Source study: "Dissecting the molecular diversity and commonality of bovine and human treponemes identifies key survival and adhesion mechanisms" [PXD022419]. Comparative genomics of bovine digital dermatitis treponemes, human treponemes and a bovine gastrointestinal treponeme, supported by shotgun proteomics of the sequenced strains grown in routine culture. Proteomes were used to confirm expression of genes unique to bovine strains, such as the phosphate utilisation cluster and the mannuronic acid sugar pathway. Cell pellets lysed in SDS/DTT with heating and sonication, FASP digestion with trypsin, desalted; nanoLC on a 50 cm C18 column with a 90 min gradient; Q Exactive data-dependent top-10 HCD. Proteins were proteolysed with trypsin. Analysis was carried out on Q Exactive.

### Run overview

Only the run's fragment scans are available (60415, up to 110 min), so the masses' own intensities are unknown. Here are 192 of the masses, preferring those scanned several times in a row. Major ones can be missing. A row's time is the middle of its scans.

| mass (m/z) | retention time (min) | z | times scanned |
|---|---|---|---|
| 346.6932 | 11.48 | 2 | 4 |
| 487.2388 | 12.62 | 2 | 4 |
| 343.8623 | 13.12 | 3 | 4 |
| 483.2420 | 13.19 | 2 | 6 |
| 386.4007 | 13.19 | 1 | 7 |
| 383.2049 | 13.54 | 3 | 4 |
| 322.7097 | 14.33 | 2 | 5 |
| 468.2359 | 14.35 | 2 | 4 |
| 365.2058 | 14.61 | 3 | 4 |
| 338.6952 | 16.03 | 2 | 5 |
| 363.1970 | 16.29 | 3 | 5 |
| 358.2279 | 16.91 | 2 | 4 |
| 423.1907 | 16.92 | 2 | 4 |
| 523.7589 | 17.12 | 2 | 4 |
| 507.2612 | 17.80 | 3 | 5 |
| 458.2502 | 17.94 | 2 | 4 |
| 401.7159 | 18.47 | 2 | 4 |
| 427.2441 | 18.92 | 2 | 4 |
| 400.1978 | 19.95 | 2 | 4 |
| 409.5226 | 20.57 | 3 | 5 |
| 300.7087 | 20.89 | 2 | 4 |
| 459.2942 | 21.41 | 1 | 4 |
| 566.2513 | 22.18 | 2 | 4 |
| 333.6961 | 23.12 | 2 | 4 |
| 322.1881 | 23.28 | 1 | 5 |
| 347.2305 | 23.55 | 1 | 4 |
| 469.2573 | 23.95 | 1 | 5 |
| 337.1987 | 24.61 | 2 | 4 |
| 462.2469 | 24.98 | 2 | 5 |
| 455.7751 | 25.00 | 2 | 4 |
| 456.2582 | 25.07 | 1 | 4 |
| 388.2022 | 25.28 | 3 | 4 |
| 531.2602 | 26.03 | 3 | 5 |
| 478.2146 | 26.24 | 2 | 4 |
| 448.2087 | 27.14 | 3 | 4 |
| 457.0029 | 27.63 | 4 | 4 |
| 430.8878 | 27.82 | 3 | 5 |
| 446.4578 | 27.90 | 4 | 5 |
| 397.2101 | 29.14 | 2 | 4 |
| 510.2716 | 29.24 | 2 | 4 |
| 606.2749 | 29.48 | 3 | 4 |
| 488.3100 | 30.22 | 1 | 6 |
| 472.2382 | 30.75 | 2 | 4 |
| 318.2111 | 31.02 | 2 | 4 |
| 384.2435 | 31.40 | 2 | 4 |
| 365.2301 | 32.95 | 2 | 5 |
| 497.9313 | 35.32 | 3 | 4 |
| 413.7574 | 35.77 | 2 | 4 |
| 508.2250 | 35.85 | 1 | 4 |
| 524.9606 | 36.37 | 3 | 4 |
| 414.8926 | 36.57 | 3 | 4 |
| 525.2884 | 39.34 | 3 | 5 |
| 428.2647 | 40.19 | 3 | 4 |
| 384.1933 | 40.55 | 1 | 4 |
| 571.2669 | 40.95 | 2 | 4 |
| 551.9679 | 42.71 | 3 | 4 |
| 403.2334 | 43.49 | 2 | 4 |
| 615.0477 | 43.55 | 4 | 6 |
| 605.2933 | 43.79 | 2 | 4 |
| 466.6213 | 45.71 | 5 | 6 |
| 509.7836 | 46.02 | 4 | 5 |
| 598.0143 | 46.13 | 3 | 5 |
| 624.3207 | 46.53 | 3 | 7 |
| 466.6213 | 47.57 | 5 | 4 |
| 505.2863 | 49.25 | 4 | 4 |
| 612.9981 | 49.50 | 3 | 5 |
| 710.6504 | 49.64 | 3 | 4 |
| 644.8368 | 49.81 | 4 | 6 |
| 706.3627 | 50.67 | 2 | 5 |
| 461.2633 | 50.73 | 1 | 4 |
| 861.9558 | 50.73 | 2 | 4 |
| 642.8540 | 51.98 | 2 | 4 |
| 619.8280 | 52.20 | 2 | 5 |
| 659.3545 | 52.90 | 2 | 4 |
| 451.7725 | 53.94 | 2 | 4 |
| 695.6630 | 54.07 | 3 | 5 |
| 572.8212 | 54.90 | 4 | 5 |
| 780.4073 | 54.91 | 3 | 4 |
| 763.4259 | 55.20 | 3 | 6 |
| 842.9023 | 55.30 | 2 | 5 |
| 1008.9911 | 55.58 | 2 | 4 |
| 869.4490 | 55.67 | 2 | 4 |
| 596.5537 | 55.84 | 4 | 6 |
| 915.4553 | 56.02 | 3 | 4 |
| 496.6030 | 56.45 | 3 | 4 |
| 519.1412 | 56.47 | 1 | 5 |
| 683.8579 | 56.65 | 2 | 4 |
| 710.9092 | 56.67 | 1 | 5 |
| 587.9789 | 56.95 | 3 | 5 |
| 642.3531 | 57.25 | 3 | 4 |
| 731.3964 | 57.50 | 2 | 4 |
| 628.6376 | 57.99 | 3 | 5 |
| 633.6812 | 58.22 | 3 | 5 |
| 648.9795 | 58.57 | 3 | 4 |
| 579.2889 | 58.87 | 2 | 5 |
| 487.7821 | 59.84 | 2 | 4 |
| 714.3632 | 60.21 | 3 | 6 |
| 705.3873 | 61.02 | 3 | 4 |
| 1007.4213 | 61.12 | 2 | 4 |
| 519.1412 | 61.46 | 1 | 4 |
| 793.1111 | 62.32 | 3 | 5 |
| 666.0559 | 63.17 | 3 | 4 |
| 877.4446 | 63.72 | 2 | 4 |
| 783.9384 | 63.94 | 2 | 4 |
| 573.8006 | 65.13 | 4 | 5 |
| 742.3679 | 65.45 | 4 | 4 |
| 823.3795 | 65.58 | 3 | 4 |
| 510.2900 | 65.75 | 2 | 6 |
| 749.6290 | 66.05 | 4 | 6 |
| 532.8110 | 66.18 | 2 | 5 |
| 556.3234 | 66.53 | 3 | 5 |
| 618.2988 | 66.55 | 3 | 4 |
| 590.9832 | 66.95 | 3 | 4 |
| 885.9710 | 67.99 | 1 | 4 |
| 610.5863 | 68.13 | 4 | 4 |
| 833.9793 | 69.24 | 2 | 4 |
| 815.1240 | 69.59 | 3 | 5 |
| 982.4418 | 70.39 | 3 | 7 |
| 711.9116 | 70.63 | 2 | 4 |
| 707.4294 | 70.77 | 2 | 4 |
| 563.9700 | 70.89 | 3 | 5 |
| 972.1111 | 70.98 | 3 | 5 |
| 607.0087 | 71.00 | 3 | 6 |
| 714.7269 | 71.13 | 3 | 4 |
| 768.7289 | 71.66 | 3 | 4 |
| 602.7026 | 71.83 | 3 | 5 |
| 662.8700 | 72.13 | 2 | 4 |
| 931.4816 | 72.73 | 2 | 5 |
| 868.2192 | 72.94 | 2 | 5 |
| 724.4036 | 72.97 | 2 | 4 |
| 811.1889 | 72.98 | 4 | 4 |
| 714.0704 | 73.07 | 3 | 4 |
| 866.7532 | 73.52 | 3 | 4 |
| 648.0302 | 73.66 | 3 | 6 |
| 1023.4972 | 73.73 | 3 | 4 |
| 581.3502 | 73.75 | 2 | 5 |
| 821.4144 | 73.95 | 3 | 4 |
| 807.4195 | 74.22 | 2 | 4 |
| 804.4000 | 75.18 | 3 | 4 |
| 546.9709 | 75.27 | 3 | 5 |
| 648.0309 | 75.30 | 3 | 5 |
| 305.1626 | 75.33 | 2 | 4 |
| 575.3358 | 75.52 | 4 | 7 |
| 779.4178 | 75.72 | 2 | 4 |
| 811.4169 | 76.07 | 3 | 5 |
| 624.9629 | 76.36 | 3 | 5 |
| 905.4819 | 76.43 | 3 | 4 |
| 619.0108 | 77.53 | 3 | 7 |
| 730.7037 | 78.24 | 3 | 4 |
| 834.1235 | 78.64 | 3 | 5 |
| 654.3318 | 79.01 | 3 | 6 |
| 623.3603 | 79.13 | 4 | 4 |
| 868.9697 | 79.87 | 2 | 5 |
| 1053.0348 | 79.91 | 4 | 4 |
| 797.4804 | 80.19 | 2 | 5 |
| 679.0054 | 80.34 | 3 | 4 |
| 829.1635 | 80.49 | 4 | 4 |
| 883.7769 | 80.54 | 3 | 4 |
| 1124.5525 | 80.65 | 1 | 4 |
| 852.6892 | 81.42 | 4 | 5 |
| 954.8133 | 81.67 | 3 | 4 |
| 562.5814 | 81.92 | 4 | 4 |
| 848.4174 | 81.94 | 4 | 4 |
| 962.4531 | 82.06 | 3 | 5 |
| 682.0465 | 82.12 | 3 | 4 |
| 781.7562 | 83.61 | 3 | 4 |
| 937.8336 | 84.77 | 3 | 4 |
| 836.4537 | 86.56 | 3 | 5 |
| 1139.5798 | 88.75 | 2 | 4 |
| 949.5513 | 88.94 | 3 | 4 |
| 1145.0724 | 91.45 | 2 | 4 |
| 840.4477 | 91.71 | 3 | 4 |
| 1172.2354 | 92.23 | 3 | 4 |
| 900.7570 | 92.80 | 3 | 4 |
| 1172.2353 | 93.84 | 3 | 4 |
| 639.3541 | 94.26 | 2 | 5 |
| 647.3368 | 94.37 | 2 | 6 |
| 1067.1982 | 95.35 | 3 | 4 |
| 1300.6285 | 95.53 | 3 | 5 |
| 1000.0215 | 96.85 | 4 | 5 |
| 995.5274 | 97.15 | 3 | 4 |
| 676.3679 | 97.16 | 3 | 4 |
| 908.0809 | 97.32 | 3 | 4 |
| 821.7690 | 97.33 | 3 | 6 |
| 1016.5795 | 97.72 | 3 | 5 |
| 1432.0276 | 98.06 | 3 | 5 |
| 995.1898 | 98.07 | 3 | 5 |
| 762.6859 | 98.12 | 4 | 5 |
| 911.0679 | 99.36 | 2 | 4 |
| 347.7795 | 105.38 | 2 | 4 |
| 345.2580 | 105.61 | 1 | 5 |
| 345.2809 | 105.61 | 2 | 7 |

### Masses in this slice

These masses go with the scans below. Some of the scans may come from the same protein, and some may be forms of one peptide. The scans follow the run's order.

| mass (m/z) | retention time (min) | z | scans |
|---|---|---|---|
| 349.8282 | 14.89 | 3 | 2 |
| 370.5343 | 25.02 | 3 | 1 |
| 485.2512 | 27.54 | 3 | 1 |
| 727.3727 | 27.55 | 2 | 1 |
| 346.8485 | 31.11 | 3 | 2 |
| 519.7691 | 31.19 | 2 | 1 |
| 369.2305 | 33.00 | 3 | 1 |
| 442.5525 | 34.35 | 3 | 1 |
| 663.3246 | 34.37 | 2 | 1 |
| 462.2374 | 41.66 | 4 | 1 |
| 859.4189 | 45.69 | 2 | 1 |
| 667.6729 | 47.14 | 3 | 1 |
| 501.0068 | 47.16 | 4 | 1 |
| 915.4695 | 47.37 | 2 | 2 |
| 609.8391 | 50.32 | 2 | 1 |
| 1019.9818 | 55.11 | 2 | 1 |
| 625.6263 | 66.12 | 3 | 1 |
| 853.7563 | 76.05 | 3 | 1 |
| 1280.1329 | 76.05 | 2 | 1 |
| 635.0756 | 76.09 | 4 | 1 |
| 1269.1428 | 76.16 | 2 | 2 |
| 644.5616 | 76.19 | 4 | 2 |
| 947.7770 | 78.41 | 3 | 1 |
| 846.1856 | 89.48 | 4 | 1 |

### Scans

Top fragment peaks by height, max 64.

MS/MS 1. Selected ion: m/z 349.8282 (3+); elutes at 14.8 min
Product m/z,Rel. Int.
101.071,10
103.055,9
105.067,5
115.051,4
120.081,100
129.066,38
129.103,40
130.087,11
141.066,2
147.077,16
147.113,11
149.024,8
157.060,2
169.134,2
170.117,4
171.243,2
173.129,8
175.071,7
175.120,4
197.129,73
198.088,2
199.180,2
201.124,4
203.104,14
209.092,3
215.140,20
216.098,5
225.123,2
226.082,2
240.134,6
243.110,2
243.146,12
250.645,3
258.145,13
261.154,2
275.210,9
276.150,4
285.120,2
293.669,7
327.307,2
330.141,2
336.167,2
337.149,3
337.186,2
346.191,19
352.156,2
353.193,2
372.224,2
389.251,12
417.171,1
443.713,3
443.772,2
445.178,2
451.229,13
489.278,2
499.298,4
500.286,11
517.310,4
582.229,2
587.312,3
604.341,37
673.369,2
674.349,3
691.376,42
Assignment: no reliable match

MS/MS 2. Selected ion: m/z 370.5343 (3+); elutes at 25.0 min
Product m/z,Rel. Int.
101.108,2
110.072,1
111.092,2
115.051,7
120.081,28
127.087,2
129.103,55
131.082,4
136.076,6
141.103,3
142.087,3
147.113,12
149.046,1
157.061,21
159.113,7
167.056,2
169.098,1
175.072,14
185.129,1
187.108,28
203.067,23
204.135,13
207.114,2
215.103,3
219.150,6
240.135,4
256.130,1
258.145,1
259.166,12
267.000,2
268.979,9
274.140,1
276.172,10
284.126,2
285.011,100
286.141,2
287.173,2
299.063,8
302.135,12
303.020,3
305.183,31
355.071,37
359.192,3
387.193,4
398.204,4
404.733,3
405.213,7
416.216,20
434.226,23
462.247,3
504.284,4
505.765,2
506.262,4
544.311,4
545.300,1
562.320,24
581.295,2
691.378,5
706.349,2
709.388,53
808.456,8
Assignment: VSDVFKETGK
Assignment confidence: 0.99
Runners-up: nothing close
Marked peaks: 147.11 y1, 204.14 y2, 305.18 y3, 434.23 y4, 562.32 y5, 709.39 y6, 808.46 y7, 404.73 y7++, 462.25 y8++, 505.77 y9++, 187.11 b2, 302.14 b3, 129.10 y1-H2O, 287.17 y3-H2O, 416.22 y4-H2O, 544.31 y5-H2O, 545.30 y5-NH3, 691.38 y6-H2O, 169.10 b2-H2O, 284.13 b3-H2O, 159.11 a2, 274.14 a3, 175.07 int SD-CO, 203.07 int SD, 215.10 int DV, 240.14 int KE-H2O, 258.15 int KE, 276.17 int FK, 359.19 int KET, 405.21 int FKE, 504.28 int VFKE, 506.26 int FKET, 101.11 immonium K, 120.08 immonium F

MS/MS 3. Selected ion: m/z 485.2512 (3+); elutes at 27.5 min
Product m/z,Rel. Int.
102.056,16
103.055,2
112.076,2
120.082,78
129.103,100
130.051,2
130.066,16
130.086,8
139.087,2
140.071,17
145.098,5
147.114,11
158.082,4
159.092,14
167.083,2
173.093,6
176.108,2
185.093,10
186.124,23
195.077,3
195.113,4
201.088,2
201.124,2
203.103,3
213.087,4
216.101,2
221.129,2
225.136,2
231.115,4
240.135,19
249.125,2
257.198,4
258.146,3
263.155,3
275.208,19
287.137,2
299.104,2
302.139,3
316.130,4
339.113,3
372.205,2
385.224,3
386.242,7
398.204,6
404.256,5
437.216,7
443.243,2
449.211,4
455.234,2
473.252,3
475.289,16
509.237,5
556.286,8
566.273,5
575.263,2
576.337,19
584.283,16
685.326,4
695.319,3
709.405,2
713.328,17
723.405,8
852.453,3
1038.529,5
Assignment: ETGKWEFTAEKK
Assignment confidence: 0.99
Runners-up: nothing close
Marked peaks: 147.11 y1, 275.21 y2, 404.26 y3, 475.29 y4, 576.34 y5, 723.41 y6, 852.45 y7, 1038.53 y8, 129.10 y1-H2O, 130.09 y1-NH3, 257.20 y2-H2O, 386.24 y3-H2O, 213.09 b2-H2O, 398.20 b4-H2O, 584.28 b5-H2O, 713.33 b6-H2O, 102.06 a1, 203.10 a2, 145.10 int TA-CO, 173.09 int TA, 186.12 int GK, 201.09 int AE, 221.13 int FT-CO, 231.12 int FT-H2O, 240.14 int EK-H2O, 249.13 int FT, 258.15 int EK, 316.13 int WE, 372.21 int GKW, 473.25 int TGKW, 120.08 immonium F, 159.09 immonium W

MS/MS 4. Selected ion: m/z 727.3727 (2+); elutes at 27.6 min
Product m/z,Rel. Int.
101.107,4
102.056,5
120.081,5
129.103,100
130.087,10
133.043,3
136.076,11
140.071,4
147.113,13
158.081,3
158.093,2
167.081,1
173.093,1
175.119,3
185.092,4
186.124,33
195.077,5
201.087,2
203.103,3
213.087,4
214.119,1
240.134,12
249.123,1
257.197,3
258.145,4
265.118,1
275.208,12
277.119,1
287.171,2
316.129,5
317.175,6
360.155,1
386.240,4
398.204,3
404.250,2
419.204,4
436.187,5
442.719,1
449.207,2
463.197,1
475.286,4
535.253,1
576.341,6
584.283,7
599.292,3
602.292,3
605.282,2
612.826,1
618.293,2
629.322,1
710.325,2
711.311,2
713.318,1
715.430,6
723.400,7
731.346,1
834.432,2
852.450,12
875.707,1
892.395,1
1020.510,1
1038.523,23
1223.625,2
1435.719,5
The same neutral mass as scan 3, at another charge and at about the same time. The peaks in common include scan 3's y1, y2, y3, y4, y5, y6, y7 and y8.
Assignment: ETGKWEFTAEKK
Assignment confidence: 0.99
Runners-up: nothing close
Marked peaks: 147.11 y1, 275.21 y2, 404.25 y3, 475.29 y4, 576.34 y5, 723.40 y6, 852.45 y7, 1038.52 y8, 1223.63 y10, 602.29 b5, 731.35 b6, 129.10 y1-H2O, 130.09 y1-NH3, 257.20 y2-H2O, 386.24 y3-H2O, 834.43 y7-H2O, 1020.51 y8-H2O, 213.09 b2-H2O, 398.20 b4-H2O, 584.28 b5-H2O, 713.32 b6-H2O, 102.06 a1, 203.10 a2, 287.17 int TGK, 463.20 int WEF, 101.11 immonium K, 120.08 immonium F

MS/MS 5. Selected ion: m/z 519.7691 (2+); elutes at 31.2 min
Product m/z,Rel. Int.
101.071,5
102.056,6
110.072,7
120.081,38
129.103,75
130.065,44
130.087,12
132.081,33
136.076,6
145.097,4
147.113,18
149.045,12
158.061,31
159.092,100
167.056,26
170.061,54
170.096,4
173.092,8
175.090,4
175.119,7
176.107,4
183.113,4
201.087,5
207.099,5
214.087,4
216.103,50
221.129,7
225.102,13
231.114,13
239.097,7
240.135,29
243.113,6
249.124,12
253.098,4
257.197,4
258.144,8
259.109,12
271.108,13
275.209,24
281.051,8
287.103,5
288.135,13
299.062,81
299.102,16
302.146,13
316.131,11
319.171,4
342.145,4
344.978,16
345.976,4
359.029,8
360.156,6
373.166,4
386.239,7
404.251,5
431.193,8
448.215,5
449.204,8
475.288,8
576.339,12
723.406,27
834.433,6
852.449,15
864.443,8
Compared with scan 4, the neutral mass is about 415.21 Da lighter. Shared peaks include that scan's y1, y2, y3, y4, y5, y6 and y7. Shifted by that mass: scan 4's b6 to 316.13 (b2 here).
Assignment: WEFTAEKK
Assignment confidence: 0.99
Runners-up: nothing close
Marked peaks: 147.11 y1, 275.21 y2, 404.25 y3, 475.29 y4, 576.34 y5, 723.41 y6, 852.45 y7, 316.13 b2, 129.10 y1-H2O, 130.09 y1-NH3, 257.20 y2-H2O, 386.24 y3-H2O, 834.43 y7-H2O, 288.14 a2, 449.20 int EFTA, 102.06 immonium E, 120.08 immonium F, 159.09 immonium W

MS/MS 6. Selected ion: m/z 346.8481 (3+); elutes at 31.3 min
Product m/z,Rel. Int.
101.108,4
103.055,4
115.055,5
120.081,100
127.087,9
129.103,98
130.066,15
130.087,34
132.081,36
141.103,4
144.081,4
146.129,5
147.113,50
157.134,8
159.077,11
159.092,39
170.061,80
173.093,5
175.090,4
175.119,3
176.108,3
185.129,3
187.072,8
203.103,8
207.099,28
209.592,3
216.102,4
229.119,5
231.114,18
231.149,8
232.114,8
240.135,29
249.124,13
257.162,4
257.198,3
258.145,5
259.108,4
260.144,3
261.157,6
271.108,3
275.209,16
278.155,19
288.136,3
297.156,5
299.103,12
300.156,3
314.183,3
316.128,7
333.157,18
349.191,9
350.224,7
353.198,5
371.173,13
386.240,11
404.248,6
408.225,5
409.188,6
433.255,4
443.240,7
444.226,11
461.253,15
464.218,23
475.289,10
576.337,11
The same neutral mass as scan 5, at another charge and at about the same time. Shared peaks include that scan's b2, y1, y2, y3, y4 and y5.
Assignment: WEFTAEKK
Assignment confidence: 0.99
Runners-up: nothing close
Marked peaks: 147.11 y1, 275.21 y2, 404.25 y3, 475.29 y4, 576.34 y5, 316.13 b2, 129.10 y1-H2O, 130.09 y1-NH3, 257.20 y2-H2O, 386.24 y3-H2O, 353.20 y6-H2O++, 288.14 a2, 101.11 immonium K, 120.08 immonium F, 159.09 immonium W
Probably co-isolated: KQGFIDAMK/3 at m/z 346.52, with 257.16 b2, 278.16 y2, 314.18 b3, 349.19 y3, 461.25 b4, 464.22 y4

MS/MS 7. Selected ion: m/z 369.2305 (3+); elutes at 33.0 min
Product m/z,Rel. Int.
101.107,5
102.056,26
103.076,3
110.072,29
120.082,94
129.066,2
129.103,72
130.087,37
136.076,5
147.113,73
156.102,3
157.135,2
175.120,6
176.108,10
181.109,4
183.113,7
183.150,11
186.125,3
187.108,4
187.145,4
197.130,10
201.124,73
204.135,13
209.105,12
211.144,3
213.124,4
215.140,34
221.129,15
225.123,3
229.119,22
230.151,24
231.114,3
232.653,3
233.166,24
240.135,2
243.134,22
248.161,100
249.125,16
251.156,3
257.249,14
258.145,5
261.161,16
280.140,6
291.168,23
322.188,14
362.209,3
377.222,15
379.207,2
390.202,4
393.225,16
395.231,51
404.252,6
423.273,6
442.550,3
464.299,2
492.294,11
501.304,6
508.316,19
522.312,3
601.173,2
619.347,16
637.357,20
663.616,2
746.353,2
Assignment: IAHAVLPISGK
Assignment confidence: 0.99
Runners-up: nothing close
Marked peaks: 147.11 y1, 204.14 y2, 291.17 y3, 404.25 y4, 501.30 y5, 251.16 y5++, 322.19 b3, 393.23 b4, 492.29 b5, 129.10 y1-H2O, 130.09 y1-NH3, 186.13 y2-H2O, 187.11 y2-NH3, 157.14 a2, 464.30 a5, 240.14 int ISG-H2O, 258.15 int ISG, 280.14 int AHA, 379.21 int AHAV, 101.11 immonium K, 110.07 immonium H

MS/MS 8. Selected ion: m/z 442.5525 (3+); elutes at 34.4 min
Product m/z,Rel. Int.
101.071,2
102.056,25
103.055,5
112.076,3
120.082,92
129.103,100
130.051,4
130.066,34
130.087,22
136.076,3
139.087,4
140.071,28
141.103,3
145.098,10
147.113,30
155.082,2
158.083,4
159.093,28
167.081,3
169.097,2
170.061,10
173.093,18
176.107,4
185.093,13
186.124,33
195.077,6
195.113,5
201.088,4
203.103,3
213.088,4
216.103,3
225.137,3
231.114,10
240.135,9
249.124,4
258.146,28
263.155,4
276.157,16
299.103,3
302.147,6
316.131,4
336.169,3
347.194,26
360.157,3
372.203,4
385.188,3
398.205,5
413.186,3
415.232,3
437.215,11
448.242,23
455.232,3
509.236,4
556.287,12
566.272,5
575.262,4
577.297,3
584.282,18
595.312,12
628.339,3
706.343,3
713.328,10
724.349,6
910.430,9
Against scan 4, the neutral mass is about 128.10 Da lighter. The peaks in common include scan 4's y1. Shifted by that mass: scan 4's y3 to 276.16 (y2 here), y4 to 347.19 (y3 here), y5 to 448.24 (y4 here), y6 to 595.31 (y5 here), y7 to 724.35 (y6 here).
Assignment: ETGKWEFTAEK
Assignment confidence: 0.99
Runners-up: nothing close
Marked peaks: 147.11 y1, 276.16 y2, 347.19 y3, 448.24 y4, 595.31 y5, 724.35 y6, 910.43 y7, 129.10 y1-H2O, 130.09 y1-NH3, 258.15 y2-H2O, 577.30 y5-H2O, 706.34 y6-H2O, 213.09 b2-H2O, 398.21 b4-H2O, 584.28 b5-H2O, 713.33 b6-H2O, 102.06 a1, 203.10 a2, 145.10 int TA-CO, 155.08 int TA-H2O, 173.09 int TA, 186.12 int GK, 201.09 int AE, 231.11 int FT-H2O, 249.12 int FT, 316.13 int WE, 372.20 int GKW, 120.08 immonium F, 159.09 immonium W

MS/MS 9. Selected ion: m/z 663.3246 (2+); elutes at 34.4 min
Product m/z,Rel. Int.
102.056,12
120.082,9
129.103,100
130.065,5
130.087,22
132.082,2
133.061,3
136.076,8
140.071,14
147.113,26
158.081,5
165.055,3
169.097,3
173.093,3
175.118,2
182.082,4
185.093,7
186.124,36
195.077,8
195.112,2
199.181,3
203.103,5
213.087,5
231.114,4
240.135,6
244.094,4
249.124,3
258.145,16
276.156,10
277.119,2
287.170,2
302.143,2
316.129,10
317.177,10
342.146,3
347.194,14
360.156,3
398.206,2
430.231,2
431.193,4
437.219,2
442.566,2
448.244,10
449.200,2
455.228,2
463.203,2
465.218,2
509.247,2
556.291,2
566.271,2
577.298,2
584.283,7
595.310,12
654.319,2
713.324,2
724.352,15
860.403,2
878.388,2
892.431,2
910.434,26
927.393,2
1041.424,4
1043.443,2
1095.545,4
The same neutral mass as scan 8, in a different charge state and at about the same time. Recurring here: scan 8's y1, y2, y3, y4, y5, y6 and y7.
Assignment: ETGKWEFTAEK
Assignment confidence: 0.99
Runners-up: nothing close
Marked peaks: 147.11 y1, 276.16 y2, 347.19 y3, 448.24 y4, 595.31 y5, 724.35 y6, 910.43 y7, 1095.55 y9, 129.10 y1-H2O, 130.09 y1-NH3, 258.15 y2-H2O, 430.23 y4-H2O, 577.30 y5-H2O, 892.43 y7-H2O, 213.09 b2-H2O, 398.21 b4-H2O, 584.28 b5-H2O, 713.32 b6-H2O, 860.40 b7-H2O, 431.19 b7-NH3++, 102.06 a1, 203.10 a2, 654.32 precursor-H2O++, 173.09 int TA, 186.12 int GK, 231.11 int FT-H2O, 249.12 int FT, 277.12 int EF, 287.17 int TGK, 316.13 int WE, 120.08 immonium F

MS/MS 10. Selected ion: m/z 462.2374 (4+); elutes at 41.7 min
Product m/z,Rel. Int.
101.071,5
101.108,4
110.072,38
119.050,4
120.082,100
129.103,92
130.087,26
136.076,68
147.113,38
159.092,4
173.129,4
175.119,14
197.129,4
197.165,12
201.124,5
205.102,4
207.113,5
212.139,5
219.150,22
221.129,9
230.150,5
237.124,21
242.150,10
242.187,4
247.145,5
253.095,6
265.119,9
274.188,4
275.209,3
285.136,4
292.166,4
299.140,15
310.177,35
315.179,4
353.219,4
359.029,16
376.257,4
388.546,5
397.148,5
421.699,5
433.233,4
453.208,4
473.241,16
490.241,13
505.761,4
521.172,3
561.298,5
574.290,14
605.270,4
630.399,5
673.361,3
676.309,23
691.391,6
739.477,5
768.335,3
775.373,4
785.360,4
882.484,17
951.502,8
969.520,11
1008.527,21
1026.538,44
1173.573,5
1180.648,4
Assignment: KIQLFHDSGM(ox)VTYYK
Assignment confidence: 0.99
Runners-up: nothing close
Marked peaks: 147.11 y1, 310.18 y2, 473.24 y3, 237.12 y3++, 574.29 y4, 673.36 y5, 242.19 b2, 630.40 b5, 882.48 b7, 969.52 b8, 1026.54 b9, 1173.57 b10, 129.10 y1-H2O, 130.09 y1-NH3, 292.17 y2-H2O, 353.22 b3-NH3, 433.23 b7-NH3++, 951.50 b8-H2O, 1008.53 b9-H2O, 101.11 a1, 173.13 int VT-CO, 201.12 int VT, 242.15 int IQ, 253.10 int HD, 265.12 int TY, 285.14 int FH, 397.15 int HDSG, 101.07 immonium Q, 110.07 immonium H, 120.08 immonium F, 136.08 immonium Y
Probably co-isolated: FVADWER/2 at m/z 461.73, with 175.12 y1, 247.15 b2, 490.24 y3, 605.27 y4, 676.31 y5, 775.37 y6

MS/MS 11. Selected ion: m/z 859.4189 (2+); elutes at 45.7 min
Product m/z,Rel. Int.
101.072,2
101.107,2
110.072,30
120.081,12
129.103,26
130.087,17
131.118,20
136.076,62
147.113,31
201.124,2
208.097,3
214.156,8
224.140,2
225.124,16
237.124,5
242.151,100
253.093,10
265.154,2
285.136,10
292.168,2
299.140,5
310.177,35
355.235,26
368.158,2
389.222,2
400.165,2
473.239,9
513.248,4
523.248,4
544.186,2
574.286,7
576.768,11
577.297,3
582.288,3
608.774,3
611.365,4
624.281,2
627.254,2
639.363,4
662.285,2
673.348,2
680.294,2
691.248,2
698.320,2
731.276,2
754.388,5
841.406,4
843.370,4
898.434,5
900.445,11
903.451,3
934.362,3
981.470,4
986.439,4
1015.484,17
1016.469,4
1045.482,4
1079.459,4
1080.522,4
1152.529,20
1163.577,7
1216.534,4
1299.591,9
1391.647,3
Against scan 10, this peptide measures about 128.10 Da lighter. The peaks in common include scan 10's y1, y2, y3, y4 and y5. Moved by the same mass: scan 10's b7 to 754.39 (b6 here), b9 to 898.43 (b8 here), b10 to 1045.48 (b9 here).
Assignment: IQLFHDSGM(ox)VTYYK
Assignment confidence: 0.99
Runners-up: nothing close
Marked peaks: 147.11 y1, 310.18 y2, 473.24 y3, 574.29 y4, 673.35 y5, 1079.46 y9, 1216.53 y10, 608.77 y10++, 242.15 b2, 355.24 b3, 639.36 b5, 754.39 b6, 898.43 b8, 1045.48 b9, 523.25 b9++, 129.10 y1-H2O, 130.09 y1-NH3, 292.17 y2-H2O, 900.45 y8-CH4SO, 1152.53 y10-CH4SO, 576.77 y10-CH4SO++, 224.14 b2-H2O, 225.12 b2-NH3, 1391.65 b12-NH3, 214.16 a2, 611.37 a5, 201.12 int VT, 253.09 int HD, 285.14 int FH, 389.22 int QLF, 400.17 int FHD, 513.25 int LFHD, 101.07 immonium Q, 101.11 immonium K, 110.07 immonium H, 120.08 immonium F, 136.08 immonium Y

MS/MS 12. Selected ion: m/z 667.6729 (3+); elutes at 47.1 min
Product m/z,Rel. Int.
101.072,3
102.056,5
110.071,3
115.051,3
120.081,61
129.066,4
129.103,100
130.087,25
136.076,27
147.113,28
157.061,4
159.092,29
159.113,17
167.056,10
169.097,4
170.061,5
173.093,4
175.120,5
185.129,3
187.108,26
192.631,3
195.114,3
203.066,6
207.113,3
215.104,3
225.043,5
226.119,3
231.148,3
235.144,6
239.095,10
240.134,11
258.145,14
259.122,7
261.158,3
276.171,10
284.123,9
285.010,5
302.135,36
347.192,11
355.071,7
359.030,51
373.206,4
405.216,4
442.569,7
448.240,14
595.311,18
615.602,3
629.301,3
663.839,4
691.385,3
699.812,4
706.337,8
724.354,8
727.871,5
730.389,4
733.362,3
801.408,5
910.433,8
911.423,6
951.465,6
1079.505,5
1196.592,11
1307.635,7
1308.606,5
Compared with scan 8, the neutral mass is about 675.36 Da heavier. Shared peaks include scan 8's y1, y3, y4, y5, y6 and y7.
Assignment: VSDVFKETGKWEFTAEK
Assignment confidence: 0.99
Runners-up: nothing close
Marked peaks: 147.11 y1, 347.19 y3, 448.24 y4, 595.31 y5, 724.35 y6, 910.43 y7, 1196.59 y10, 951.47 y16++, 187.11 b2, 302.14 b3, 129.10 y1-H2O, 130.09 y1-NH3, 258.15 y2-H2O, 706.34 y6-H2O, 1307.64 y11-H2O, 1308.61 y11-NH3, 169.10 b2-H2O, 284.12 b3-H2O, 159.11 a2, 173.09 int TA, 203.07 int SD, 215.10 int DV, 276.17 int FK, 405.22 int FKE, 102.06 immonium E, 120.08 immonium F, 159.09 immonium W

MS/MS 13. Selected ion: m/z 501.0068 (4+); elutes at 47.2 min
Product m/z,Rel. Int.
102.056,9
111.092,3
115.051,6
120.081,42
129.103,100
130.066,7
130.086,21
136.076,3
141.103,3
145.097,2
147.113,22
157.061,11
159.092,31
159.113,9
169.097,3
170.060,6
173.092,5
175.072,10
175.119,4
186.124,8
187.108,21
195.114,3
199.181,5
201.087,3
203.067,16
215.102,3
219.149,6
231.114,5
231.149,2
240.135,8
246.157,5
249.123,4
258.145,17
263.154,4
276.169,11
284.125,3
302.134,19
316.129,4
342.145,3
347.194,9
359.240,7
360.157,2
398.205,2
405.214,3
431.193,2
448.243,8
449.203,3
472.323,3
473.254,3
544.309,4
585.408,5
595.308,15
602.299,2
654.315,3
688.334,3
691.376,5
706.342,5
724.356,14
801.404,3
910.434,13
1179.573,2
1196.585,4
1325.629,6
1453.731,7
The same neutral mass as scan 12, in a different charge state and at about the same time. The peaks in common include scan 12's b3, y1, y3, y4, y5, y6, y7 and y10.
Assignment: VSDVFKETGKWEFTAEK
Assignment confidence: 0.98
Runners-up: nothing close
Marked peaks: 147.11 y1, 347.19 y3, 448.24 y4, 595.31 y5, 724.36 y6, 910.43 y7, 1196.59 y10, 1325.63 y11, 1453.73 y12, 187.11 b2, 302.13 b3, 129.10 y1-H2O, 130.09 y1-NH3, 258.15 y2-H2O, 130.07 y2-NH3++, 706.34 y6-H2O, 1179.57 y10-NH3, 654.32 y11-H2O++, 169.10 b2-H2O, 284.13 b3-H2O, 159.11 a2, 145.10 int TA-CO, 173.09 int TA, 175.07 int SD-CO, 186.12 int GK, 201.09 int AE, 203.07 int SD, 215.10 int DV, 231.11 int FT-H2O, 249.12 int FT, 276.17 int FK, 316.13 int WE, 405.21 int FKE, 449.20 int SDVF, 473.25 int TGKW, 102.06 immonium E, 120.08 immonium F, 159.09 immonium W

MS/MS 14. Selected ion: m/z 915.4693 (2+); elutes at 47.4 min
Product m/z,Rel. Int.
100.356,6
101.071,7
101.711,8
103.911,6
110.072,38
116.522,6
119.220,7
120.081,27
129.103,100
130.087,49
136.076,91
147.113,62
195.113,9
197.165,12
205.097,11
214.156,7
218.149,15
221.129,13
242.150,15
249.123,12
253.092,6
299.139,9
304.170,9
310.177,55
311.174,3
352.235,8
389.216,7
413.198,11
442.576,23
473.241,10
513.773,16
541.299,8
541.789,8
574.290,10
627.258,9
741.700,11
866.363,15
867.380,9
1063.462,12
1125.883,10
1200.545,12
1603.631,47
Against scan 10, this peptide measures about 16.00 Da lighter. Shared peaks include that scan's y1, y2, y3 and y4.
Assignment: KIQLFHDSGMVTYYK
Assignment confidence: 0.99
Runners-up: nothing close
Marked peaks: 147.11 y1, 310.18 y2, 473.24 y3, 574.29 y4, 1200.55 y10, 513.77 b9++, 129.10 y1-H2O, 130.09 y1-NH3, 352.24 b3-H2O, 214.16 int IQ-CO, 242.15 int IQ, 253.09 int HD, 101.07 immonium Q, 110.07 immonium H, 120.08 immonium F, 136.08 immonium Y

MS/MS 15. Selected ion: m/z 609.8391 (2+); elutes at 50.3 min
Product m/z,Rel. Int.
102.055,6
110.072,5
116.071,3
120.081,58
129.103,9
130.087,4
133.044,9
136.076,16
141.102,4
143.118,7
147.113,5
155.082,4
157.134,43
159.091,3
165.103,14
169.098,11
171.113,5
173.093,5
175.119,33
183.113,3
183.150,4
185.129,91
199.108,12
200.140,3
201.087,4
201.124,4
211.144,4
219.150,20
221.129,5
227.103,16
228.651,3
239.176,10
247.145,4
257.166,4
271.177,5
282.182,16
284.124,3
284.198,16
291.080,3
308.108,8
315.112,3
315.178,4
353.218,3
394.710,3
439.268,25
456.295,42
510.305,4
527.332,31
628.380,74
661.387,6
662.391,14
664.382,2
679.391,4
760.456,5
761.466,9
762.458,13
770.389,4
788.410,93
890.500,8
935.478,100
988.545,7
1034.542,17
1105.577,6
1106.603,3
Assignment: LAVFC(cam)TAPAIR
Assignment confidence: 0.99
Runners-up: nothing close
Marked peaks: 175.12 y1, 456.30 y4, 527.33 y5, 628.38 y6, 788.41 y7, 394.71 y7++, 935.48 y8, 1034.54 y9, 1105.58 y10, 185.13 b2, 284.20 b3, 271.18 y2-NH3, 439.27 y4-NH3, 510.31 y5-NH3, 157.13 a2, 141.10 int AP-CO, 143.12 int AV-CO, 155.08 int TA-H2O, 169.10 int AP, 171.11 int AV, 173.09 int TA, 219.15 int VF-CO, 247.15 int VF, 282.18 int PAI, 308.11 int FC(cam), 353.22 int APAI, 120.08 immonium F, 133.04 immonium C(cam)

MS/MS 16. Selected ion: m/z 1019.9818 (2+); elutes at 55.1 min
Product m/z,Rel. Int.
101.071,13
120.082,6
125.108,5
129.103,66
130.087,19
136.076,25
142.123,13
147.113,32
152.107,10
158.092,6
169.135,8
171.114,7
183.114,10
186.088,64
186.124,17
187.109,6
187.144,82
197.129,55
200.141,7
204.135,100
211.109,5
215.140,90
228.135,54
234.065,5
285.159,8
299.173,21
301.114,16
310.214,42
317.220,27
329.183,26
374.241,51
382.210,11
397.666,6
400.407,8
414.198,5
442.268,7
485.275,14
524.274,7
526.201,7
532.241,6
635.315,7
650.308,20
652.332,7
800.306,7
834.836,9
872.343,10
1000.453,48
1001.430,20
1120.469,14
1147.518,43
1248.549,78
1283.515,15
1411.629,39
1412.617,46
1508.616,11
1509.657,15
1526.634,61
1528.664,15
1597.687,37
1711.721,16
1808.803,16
Assignment: no confident match

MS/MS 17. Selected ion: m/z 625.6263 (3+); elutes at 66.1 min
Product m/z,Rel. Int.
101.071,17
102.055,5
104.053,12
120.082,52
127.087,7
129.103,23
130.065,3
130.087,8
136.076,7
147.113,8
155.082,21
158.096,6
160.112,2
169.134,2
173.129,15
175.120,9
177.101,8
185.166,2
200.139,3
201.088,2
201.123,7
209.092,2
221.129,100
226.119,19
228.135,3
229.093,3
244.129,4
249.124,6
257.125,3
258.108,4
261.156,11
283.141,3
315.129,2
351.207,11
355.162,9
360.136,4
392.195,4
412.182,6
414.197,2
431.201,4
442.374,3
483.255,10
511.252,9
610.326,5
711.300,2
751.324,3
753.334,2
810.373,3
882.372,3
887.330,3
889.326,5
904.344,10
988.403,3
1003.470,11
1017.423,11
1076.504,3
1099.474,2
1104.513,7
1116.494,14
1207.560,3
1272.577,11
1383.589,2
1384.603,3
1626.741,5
Assignment: none found

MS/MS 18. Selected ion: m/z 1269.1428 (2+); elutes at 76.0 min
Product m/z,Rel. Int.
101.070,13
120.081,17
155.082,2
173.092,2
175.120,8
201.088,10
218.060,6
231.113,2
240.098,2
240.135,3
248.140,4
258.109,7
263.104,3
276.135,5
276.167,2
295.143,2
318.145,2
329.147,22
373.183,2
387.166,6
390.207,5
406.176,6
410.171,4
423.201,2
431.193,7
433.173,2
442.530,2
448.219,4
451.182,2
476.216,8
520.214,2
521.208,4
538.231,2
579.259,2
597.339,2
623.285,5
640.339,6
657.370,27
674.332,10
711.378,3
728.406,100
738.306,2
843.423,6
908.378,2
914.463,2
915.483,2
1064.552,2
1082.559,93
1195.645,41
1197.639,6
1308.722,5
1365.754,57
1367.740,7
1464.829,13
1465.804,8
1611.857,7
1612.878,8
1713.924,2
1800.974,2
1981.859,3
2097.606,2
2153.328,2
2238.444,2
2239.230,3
Assignment: AEQFFDSTFVGILPAADAPGINTR
Assignment confidence: 0.99
Runners-up: nothing close
Marked peaks: 175.12 y1, 276.17 y2, 390.21 y3, 657.37 y6, 728.41 y7, 843.42 y8, 914.46 y9, 1082.56 y11, 1195.65 y12, 1308.72 y13, 1365.75 y14, 1464.83 y15, 201.09 b2, 329.15 b3, 476.22 b4, 623.29 b5, 738.31 b6, 373.18 y3-NH3, 640.34 y6-NH3, 711.38 y7-NH3, 1064.55 y11-H2O, 908.38 b8-H2O, 173.09 a2, 448.22 a4, 155.08 int PG, 240.10 int EQ-H2O, 240.14 int PAA, 248.14 int QF-CO, 258.11 int EQ, 263.10 int FD, 276.14 int QF, 295.14 int FF, 410.17 int FFD, 423.20 int QFF, 451.18 int FDST, 538.23 int QFFD, 101.07 immonium Q, 120.08 immonium F

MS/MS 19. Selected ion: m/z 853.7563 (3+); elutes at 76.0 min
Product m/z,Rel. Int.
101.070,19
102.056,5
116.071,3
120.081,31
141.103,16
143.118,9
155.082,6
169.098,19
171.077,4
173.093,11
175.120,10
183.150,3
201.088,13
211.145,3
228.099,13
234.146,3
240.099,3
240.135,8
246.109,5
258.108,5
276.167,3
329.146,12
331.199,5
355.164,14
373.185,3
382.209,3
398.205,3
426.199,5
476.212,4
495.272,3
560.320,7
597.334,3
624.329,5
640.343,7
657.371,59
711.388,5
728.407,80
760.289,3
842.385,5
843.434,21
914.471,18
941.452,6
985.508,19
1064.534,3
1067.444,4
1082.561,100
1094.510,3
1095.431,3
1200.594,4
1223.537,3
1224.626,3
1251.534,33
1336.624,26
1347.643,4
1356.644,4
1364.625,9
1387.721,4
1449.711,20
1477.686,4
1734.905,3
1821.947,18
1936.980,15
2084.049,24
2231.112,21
Assignment: unidentified

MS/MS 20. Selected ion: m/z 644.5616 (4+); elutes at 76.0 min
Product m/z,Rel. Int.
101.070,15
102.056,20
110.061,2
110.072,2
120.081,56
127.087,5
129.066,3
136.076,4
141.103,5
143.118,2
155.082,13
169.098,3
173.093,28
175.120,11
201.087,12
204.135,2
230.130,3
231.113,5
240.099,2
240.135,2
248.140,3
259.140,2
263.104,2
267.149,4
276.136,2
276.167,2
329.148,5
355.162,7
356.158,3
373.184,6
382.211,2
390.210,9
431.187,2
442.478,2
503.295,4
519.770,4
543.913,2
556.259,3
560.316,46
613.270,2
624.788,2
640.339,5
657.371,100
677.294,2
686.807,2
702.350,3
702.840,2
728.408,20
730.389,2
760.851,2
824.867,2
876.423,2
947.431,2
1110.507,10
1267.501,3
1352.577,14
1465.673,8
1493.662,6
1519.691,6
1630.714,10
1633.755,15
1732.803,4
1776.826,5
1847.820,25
Compared with scan 18, this peptide measures about 37.95 Da heavier. Shared peaks include that scan's b2, b3, y1, y2, y3, y6 and y7.
Assignment: AEQFFDSTFVGILPAADAPGINTR with a calcium ion in place of two protons (+37.947 Da) (unlocalised)
Assignment confidence: 0.90
Runners-up: nothing close
Marked peaks: 175.12 y1, 276.17 y2, 390.21 y3, 503.30 y4, 560.32 y5, 657.37 y6, 728.41 y7, 201.09 b2, 329.15 b3, 1267.50 b11, 1493.66 b13, 1732.80 b16, 1847.82 b17, 259.14 y2-NH3, 373.18 y3-NH3, 640.34 y6-NH3, 173.09 a2, 1465.67 a13, 127.09 int PG-CO, 141.10 int PA-CO, 155.08 int PG, 169.10 int PA, 240.14 int PAA, 248.14 int QF-CO, 276.14 int QF, 355.16 int PAAD, 382.21 int PGIN, 101.07 immonium Q, 102.06 immonium E, 120.08 immonium F

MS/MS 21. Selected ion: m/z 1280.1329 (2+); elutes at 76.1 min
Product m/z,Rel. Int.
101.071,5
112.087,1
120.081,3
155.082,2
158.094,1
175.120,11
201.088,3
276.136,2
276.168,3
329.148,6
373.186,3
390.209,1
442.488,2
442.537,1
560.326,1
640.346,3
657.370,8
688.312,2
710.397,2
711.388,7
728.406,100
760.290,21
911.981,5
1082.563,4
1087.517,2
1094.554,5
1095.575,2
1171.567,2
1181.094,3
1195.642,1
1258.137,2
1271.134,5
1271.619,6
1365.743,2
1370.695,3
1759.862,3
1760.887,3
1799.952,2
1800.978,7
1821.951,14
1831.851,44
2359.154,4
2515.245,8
Relative to scan 18, this peptide measures about 21.98 Da heavier. Shared peaks include scan 18's y1, y2, y3, y6, y7, y11, y12 and y14. Shifted by that mass: scan 18's b6 to 760.29.
Assignment: AEQFFDSTFVGILPAADAPGINTR plus a sodium ion in place of a proton (+21.982 Da), site not determined
Assignment confidence: 0.90
Runners-up: nothing close
Marked peaks: 175.12 y1, 276.17 y2, 390.21 y3, 560.33 y5, 657.37 y6, 728.41 y7, 1082.56 y11, 1195.64 y12, 1365.74 y14, 1799.95 y18, 2359.15 y22, 201.09 b2, 329.15 b3, 760.29 b6, 1831.85 b17, 158.09 y1-NH3, 373.19 y3-NH3, 640.35 y6-NH3, 710.40 y7-H2O, 711.39 y7-NH3, 1171.57 y22-NH3++, 1271.13 precursor-H2O++, 1271.62 precursor-NH3++, 155.08 int PG, 276.14 int QF, 101.07 immonium Q, 112.09 immonium R-NH3, 120.08 immonium F

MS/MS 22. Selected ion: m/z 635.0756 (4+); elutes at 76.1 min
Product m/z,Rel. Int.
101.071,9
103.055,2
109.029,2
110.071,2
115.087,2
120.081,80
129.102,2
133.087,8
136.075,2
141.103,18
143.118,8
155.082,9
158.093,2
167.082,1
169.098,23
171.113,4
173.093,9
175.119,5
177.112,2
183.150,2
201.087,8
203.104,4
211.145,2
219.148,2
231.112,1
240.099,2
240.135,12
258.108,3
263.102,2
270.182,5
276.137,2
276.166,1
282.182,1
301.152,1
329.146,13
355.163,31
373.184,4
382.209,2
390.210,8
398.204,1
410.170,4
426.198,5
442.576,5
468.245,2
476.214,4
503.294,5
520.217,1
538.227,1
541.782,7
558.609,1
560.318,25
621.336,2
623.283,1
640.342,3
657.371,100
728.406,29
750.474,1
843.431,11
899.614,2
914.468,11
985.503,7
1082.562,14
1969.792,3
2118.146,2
Same neutral mass as scan 18, at another charge and at about the same time. Recurring here: that scan's y1, y2, y3, y6, y7, y8, y9 and y11.
Assignment: AEQFFDSTFVGILPAADAPGINTR
Assignment confidence: 0.99
Runners-up: nothing close
Marked peaks: 175.12 y1, 276.17 y2, 390.21 y3, 503.29 y4, 560.32 y5, 657.37 y6, 728.41 y7, 843.43 y8, 914.47 y9, 985.50 y10, 1082.56 y11, 541.78 y11++, 201.09 b2, 329.15 b3, 476.21 b4, 623.28 b5, 158.09 y1-NH3, 373.18 y3-NH3, 640.34 y6-NH3, 173.09 a2, 301.15 a3, 141.10 int PA-CO, 143.12 int GI-CO, 155.08 int PG, 169.10 int PA, 171.11 int GI, 183.15 int LP-CO, 211.15 int LP, 240.10 int EQ-H2O, 240.14 int PAA, 258.11 int EQ, 263.10 int FD, 270.18 int VGI, 276.14 int QF, 282.18 int LPA, 355.16 int PAAD, 382.21 int PGIN, 410.17 int FFD, 426.20 int PAADA, 538.23 int QFFD, 101.07 immonium Q, 120.08 immonium F

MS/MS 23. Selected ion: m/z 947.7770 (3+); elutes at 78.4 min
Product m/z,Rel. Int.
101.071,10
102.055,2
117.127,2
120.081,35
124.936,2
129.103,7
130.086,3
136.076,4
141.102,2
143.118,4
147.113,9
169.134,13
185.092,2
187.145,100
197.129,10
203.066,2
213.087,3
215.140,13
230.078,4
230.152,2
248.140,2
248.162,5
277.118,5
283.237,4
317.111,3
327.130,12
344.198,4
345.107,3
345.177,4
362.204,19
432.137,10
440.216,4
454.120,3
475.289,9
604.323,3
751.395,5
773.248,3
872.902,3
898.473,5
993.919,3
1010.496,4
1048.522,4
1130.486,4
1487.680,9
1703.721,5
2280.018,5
Assignment: none found

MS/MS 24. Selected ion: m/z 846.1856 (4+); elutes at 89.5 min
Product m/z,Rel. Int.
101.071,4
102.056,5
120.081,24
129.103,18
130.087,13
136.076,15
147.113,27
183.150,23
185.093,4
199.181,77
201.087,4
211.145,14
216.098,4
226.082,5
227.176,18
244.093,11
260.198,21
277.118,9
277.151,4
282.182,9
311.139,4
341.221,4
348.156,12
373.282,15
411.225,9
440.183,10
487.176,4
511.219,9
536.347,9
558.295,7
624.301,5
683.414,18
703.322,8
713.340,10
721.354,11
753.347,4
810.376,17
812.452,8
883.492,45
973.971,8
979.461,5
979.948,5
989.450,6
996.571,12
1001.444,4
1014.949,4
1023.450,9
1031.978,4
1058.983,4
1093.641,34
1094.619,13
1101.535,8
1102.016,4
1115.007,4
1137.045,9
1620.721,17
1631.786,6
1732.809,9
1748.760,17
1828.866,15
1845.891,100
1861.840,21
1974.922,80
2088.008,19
Assignment: IINENEIQLLGIENVDELNSPLAEFYILK with a calcium ion in place of two protons (+37.947 Da) (unlocalised)
Assignment confidence: 0.90
Runners-up: nothing close
Marked peaks: 147.11 y1, 260.20 y2, 373.28 y3, 536.35 y4, 683.41 y5, 812.45 y6, 883.49 y7, 996.57 y8, 1093.64 y9, 1101.54 y19++, 227.18 b2, 341.22 b3, 713.34 b6, 1631.79 b14, 1845.89 b16, 1974.92 b17, 2088.01 b18, 129.10 y1-H2O, 130.09 y1-NH3, 1828.87 b16-NH3, 199.18 a2, 183.15 int PL-CO, 185.09 int SP, 201.09 int AE, 211.15 int PL, 216.10 int NE-CO, 226.08 int NE-H2O, 244.09 int NE, 277.12 int EF, 282.18 int PLA, 311.14 int FY, 348.16 int AEF, 411.23 int PLAE, 440.18 int EFY, 487.18 int NENE, 511.22 int AEFY, 558.30 int PLAEF, 721.35 int PLAEFY, 101.07 immonium Q, 102.06 immonium E, 120.08 immonium F, 136.08 immonium Y

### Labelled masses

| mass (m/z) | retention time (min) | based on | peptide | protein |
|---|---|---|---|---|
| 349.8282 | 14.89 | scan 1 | unassigned | - |
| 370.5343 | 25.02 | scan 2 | VSDVFKETGK | Copper resistance protein NlpE (A0AAE6IS49) |
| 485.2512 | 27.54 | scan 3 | ETGKWEFTAEKK | Copper resistance protein NlpE (A0AAE6IS49) |
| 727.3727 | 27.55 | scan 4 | ETGKWEFTAEKK | Copper resistance protein NlpE (A0AAE6IS49) |
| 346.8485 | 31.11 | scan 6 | WEFTAEKK | Copper resistance protein NlpE (A0AAE6IS49) |
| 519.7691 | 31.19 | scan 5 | WEFTAEKK | Copper resistance protein NlpE (A0AAE6IS49) |
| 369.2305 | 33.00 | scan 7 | IAHAVLPISGK | Aquaporin family protein (A0AAE6M706) |
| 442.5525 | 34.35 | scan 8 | ETGKWEFTAEK | Copper resistance protein NlpE (A0AAE6IS49) |
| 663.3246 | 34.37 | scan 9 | ETGKWEFTAEK | Copper resistance protein NlpE (A0AAE6IS49) |
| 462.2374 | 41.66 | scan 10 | KIQLFHDSGM(ox)VTYYK | Copper resistance protein NlpE (A0AAE6IS49) |
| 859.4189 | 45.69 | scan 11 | IQLFHDSGM(ox)VTYYK | Copper resistance protein NlpE (A0AAE6IS49) |
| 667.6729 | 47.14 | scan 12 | VSDVFKETGKWEFTAEK | Copper resistance protein NlpE (A0AAE6IS49) |
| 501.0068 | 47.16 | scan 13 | VSDVFKETGKWEFTAEK | Copper resistance protein NlpE (A0AAE6IS49) |
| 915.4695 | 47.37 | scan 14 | KIQLFHDSGMVTYYK | Copper resistance protein NlpE (A0AAE6IS49) |
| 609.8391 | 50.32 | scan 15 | LAVFC(cam)TAPAIR | Aquaporin family protein (A0AAE6M706) |
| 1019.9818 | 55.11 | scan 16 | unassigned | - |
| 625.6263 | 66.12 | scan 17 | unassigned | - |
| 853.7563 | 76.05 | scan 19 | unassigned | - |
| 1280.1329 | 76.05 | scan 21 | AEQFFDSTFVGILPAADAPGINTR, carrying a sodium ion in place of a proton (+21.982 Da) at an undetermined site | Copper resistance protein NlpE (A0AAE6IS49) |
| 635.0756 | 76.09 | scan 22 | AEQFFDSTFVGILPAADAPGINTR | Copper resistance protein NlpE (A0AAE6IS49) |
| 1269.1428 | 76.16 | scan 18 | AEQFFDSTFVGILPAADAPGINTR | Copper resistance protein NlpE (A0AAE6IS49) |
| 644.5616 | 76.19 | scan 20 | AEQFFDSTFVGILPAADAPGINTR and a calcium ion in place of two protons (+37.947 Da), position not fixed by the fragments | Copper resistance protein NlpE (A0AAE6IS49) |
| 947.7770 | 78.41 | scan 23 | unassigned | - |
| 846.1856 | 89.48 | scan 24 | IINENEIQLLGIENVDELNSPLAEFYILK + a calcium ion in place of two protons (+37.947 Da) (site open) | Copper resistance protein NlpE (A0AAE6IS49) |

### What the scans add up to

- Scans 2, 3, 4, 5, 6, 8, 9, 10, 11, 12, 13, 14, 18, 20, 21, 22 and 24: 9 peptides of Copper resistance protein NlpE (FUT82_04505, A0AAE6IS49, Treponema phagedenis). These scans cover residues 35-58 and 77-137 of its 141 residues.
- Scans 7 and 15: 2 peptides of Aquaporin family protein (FUT82_04410, A0AAE6M706, Treponema phagedenis). These scans cover residues 118-128 and 194-204 of its 234 residues.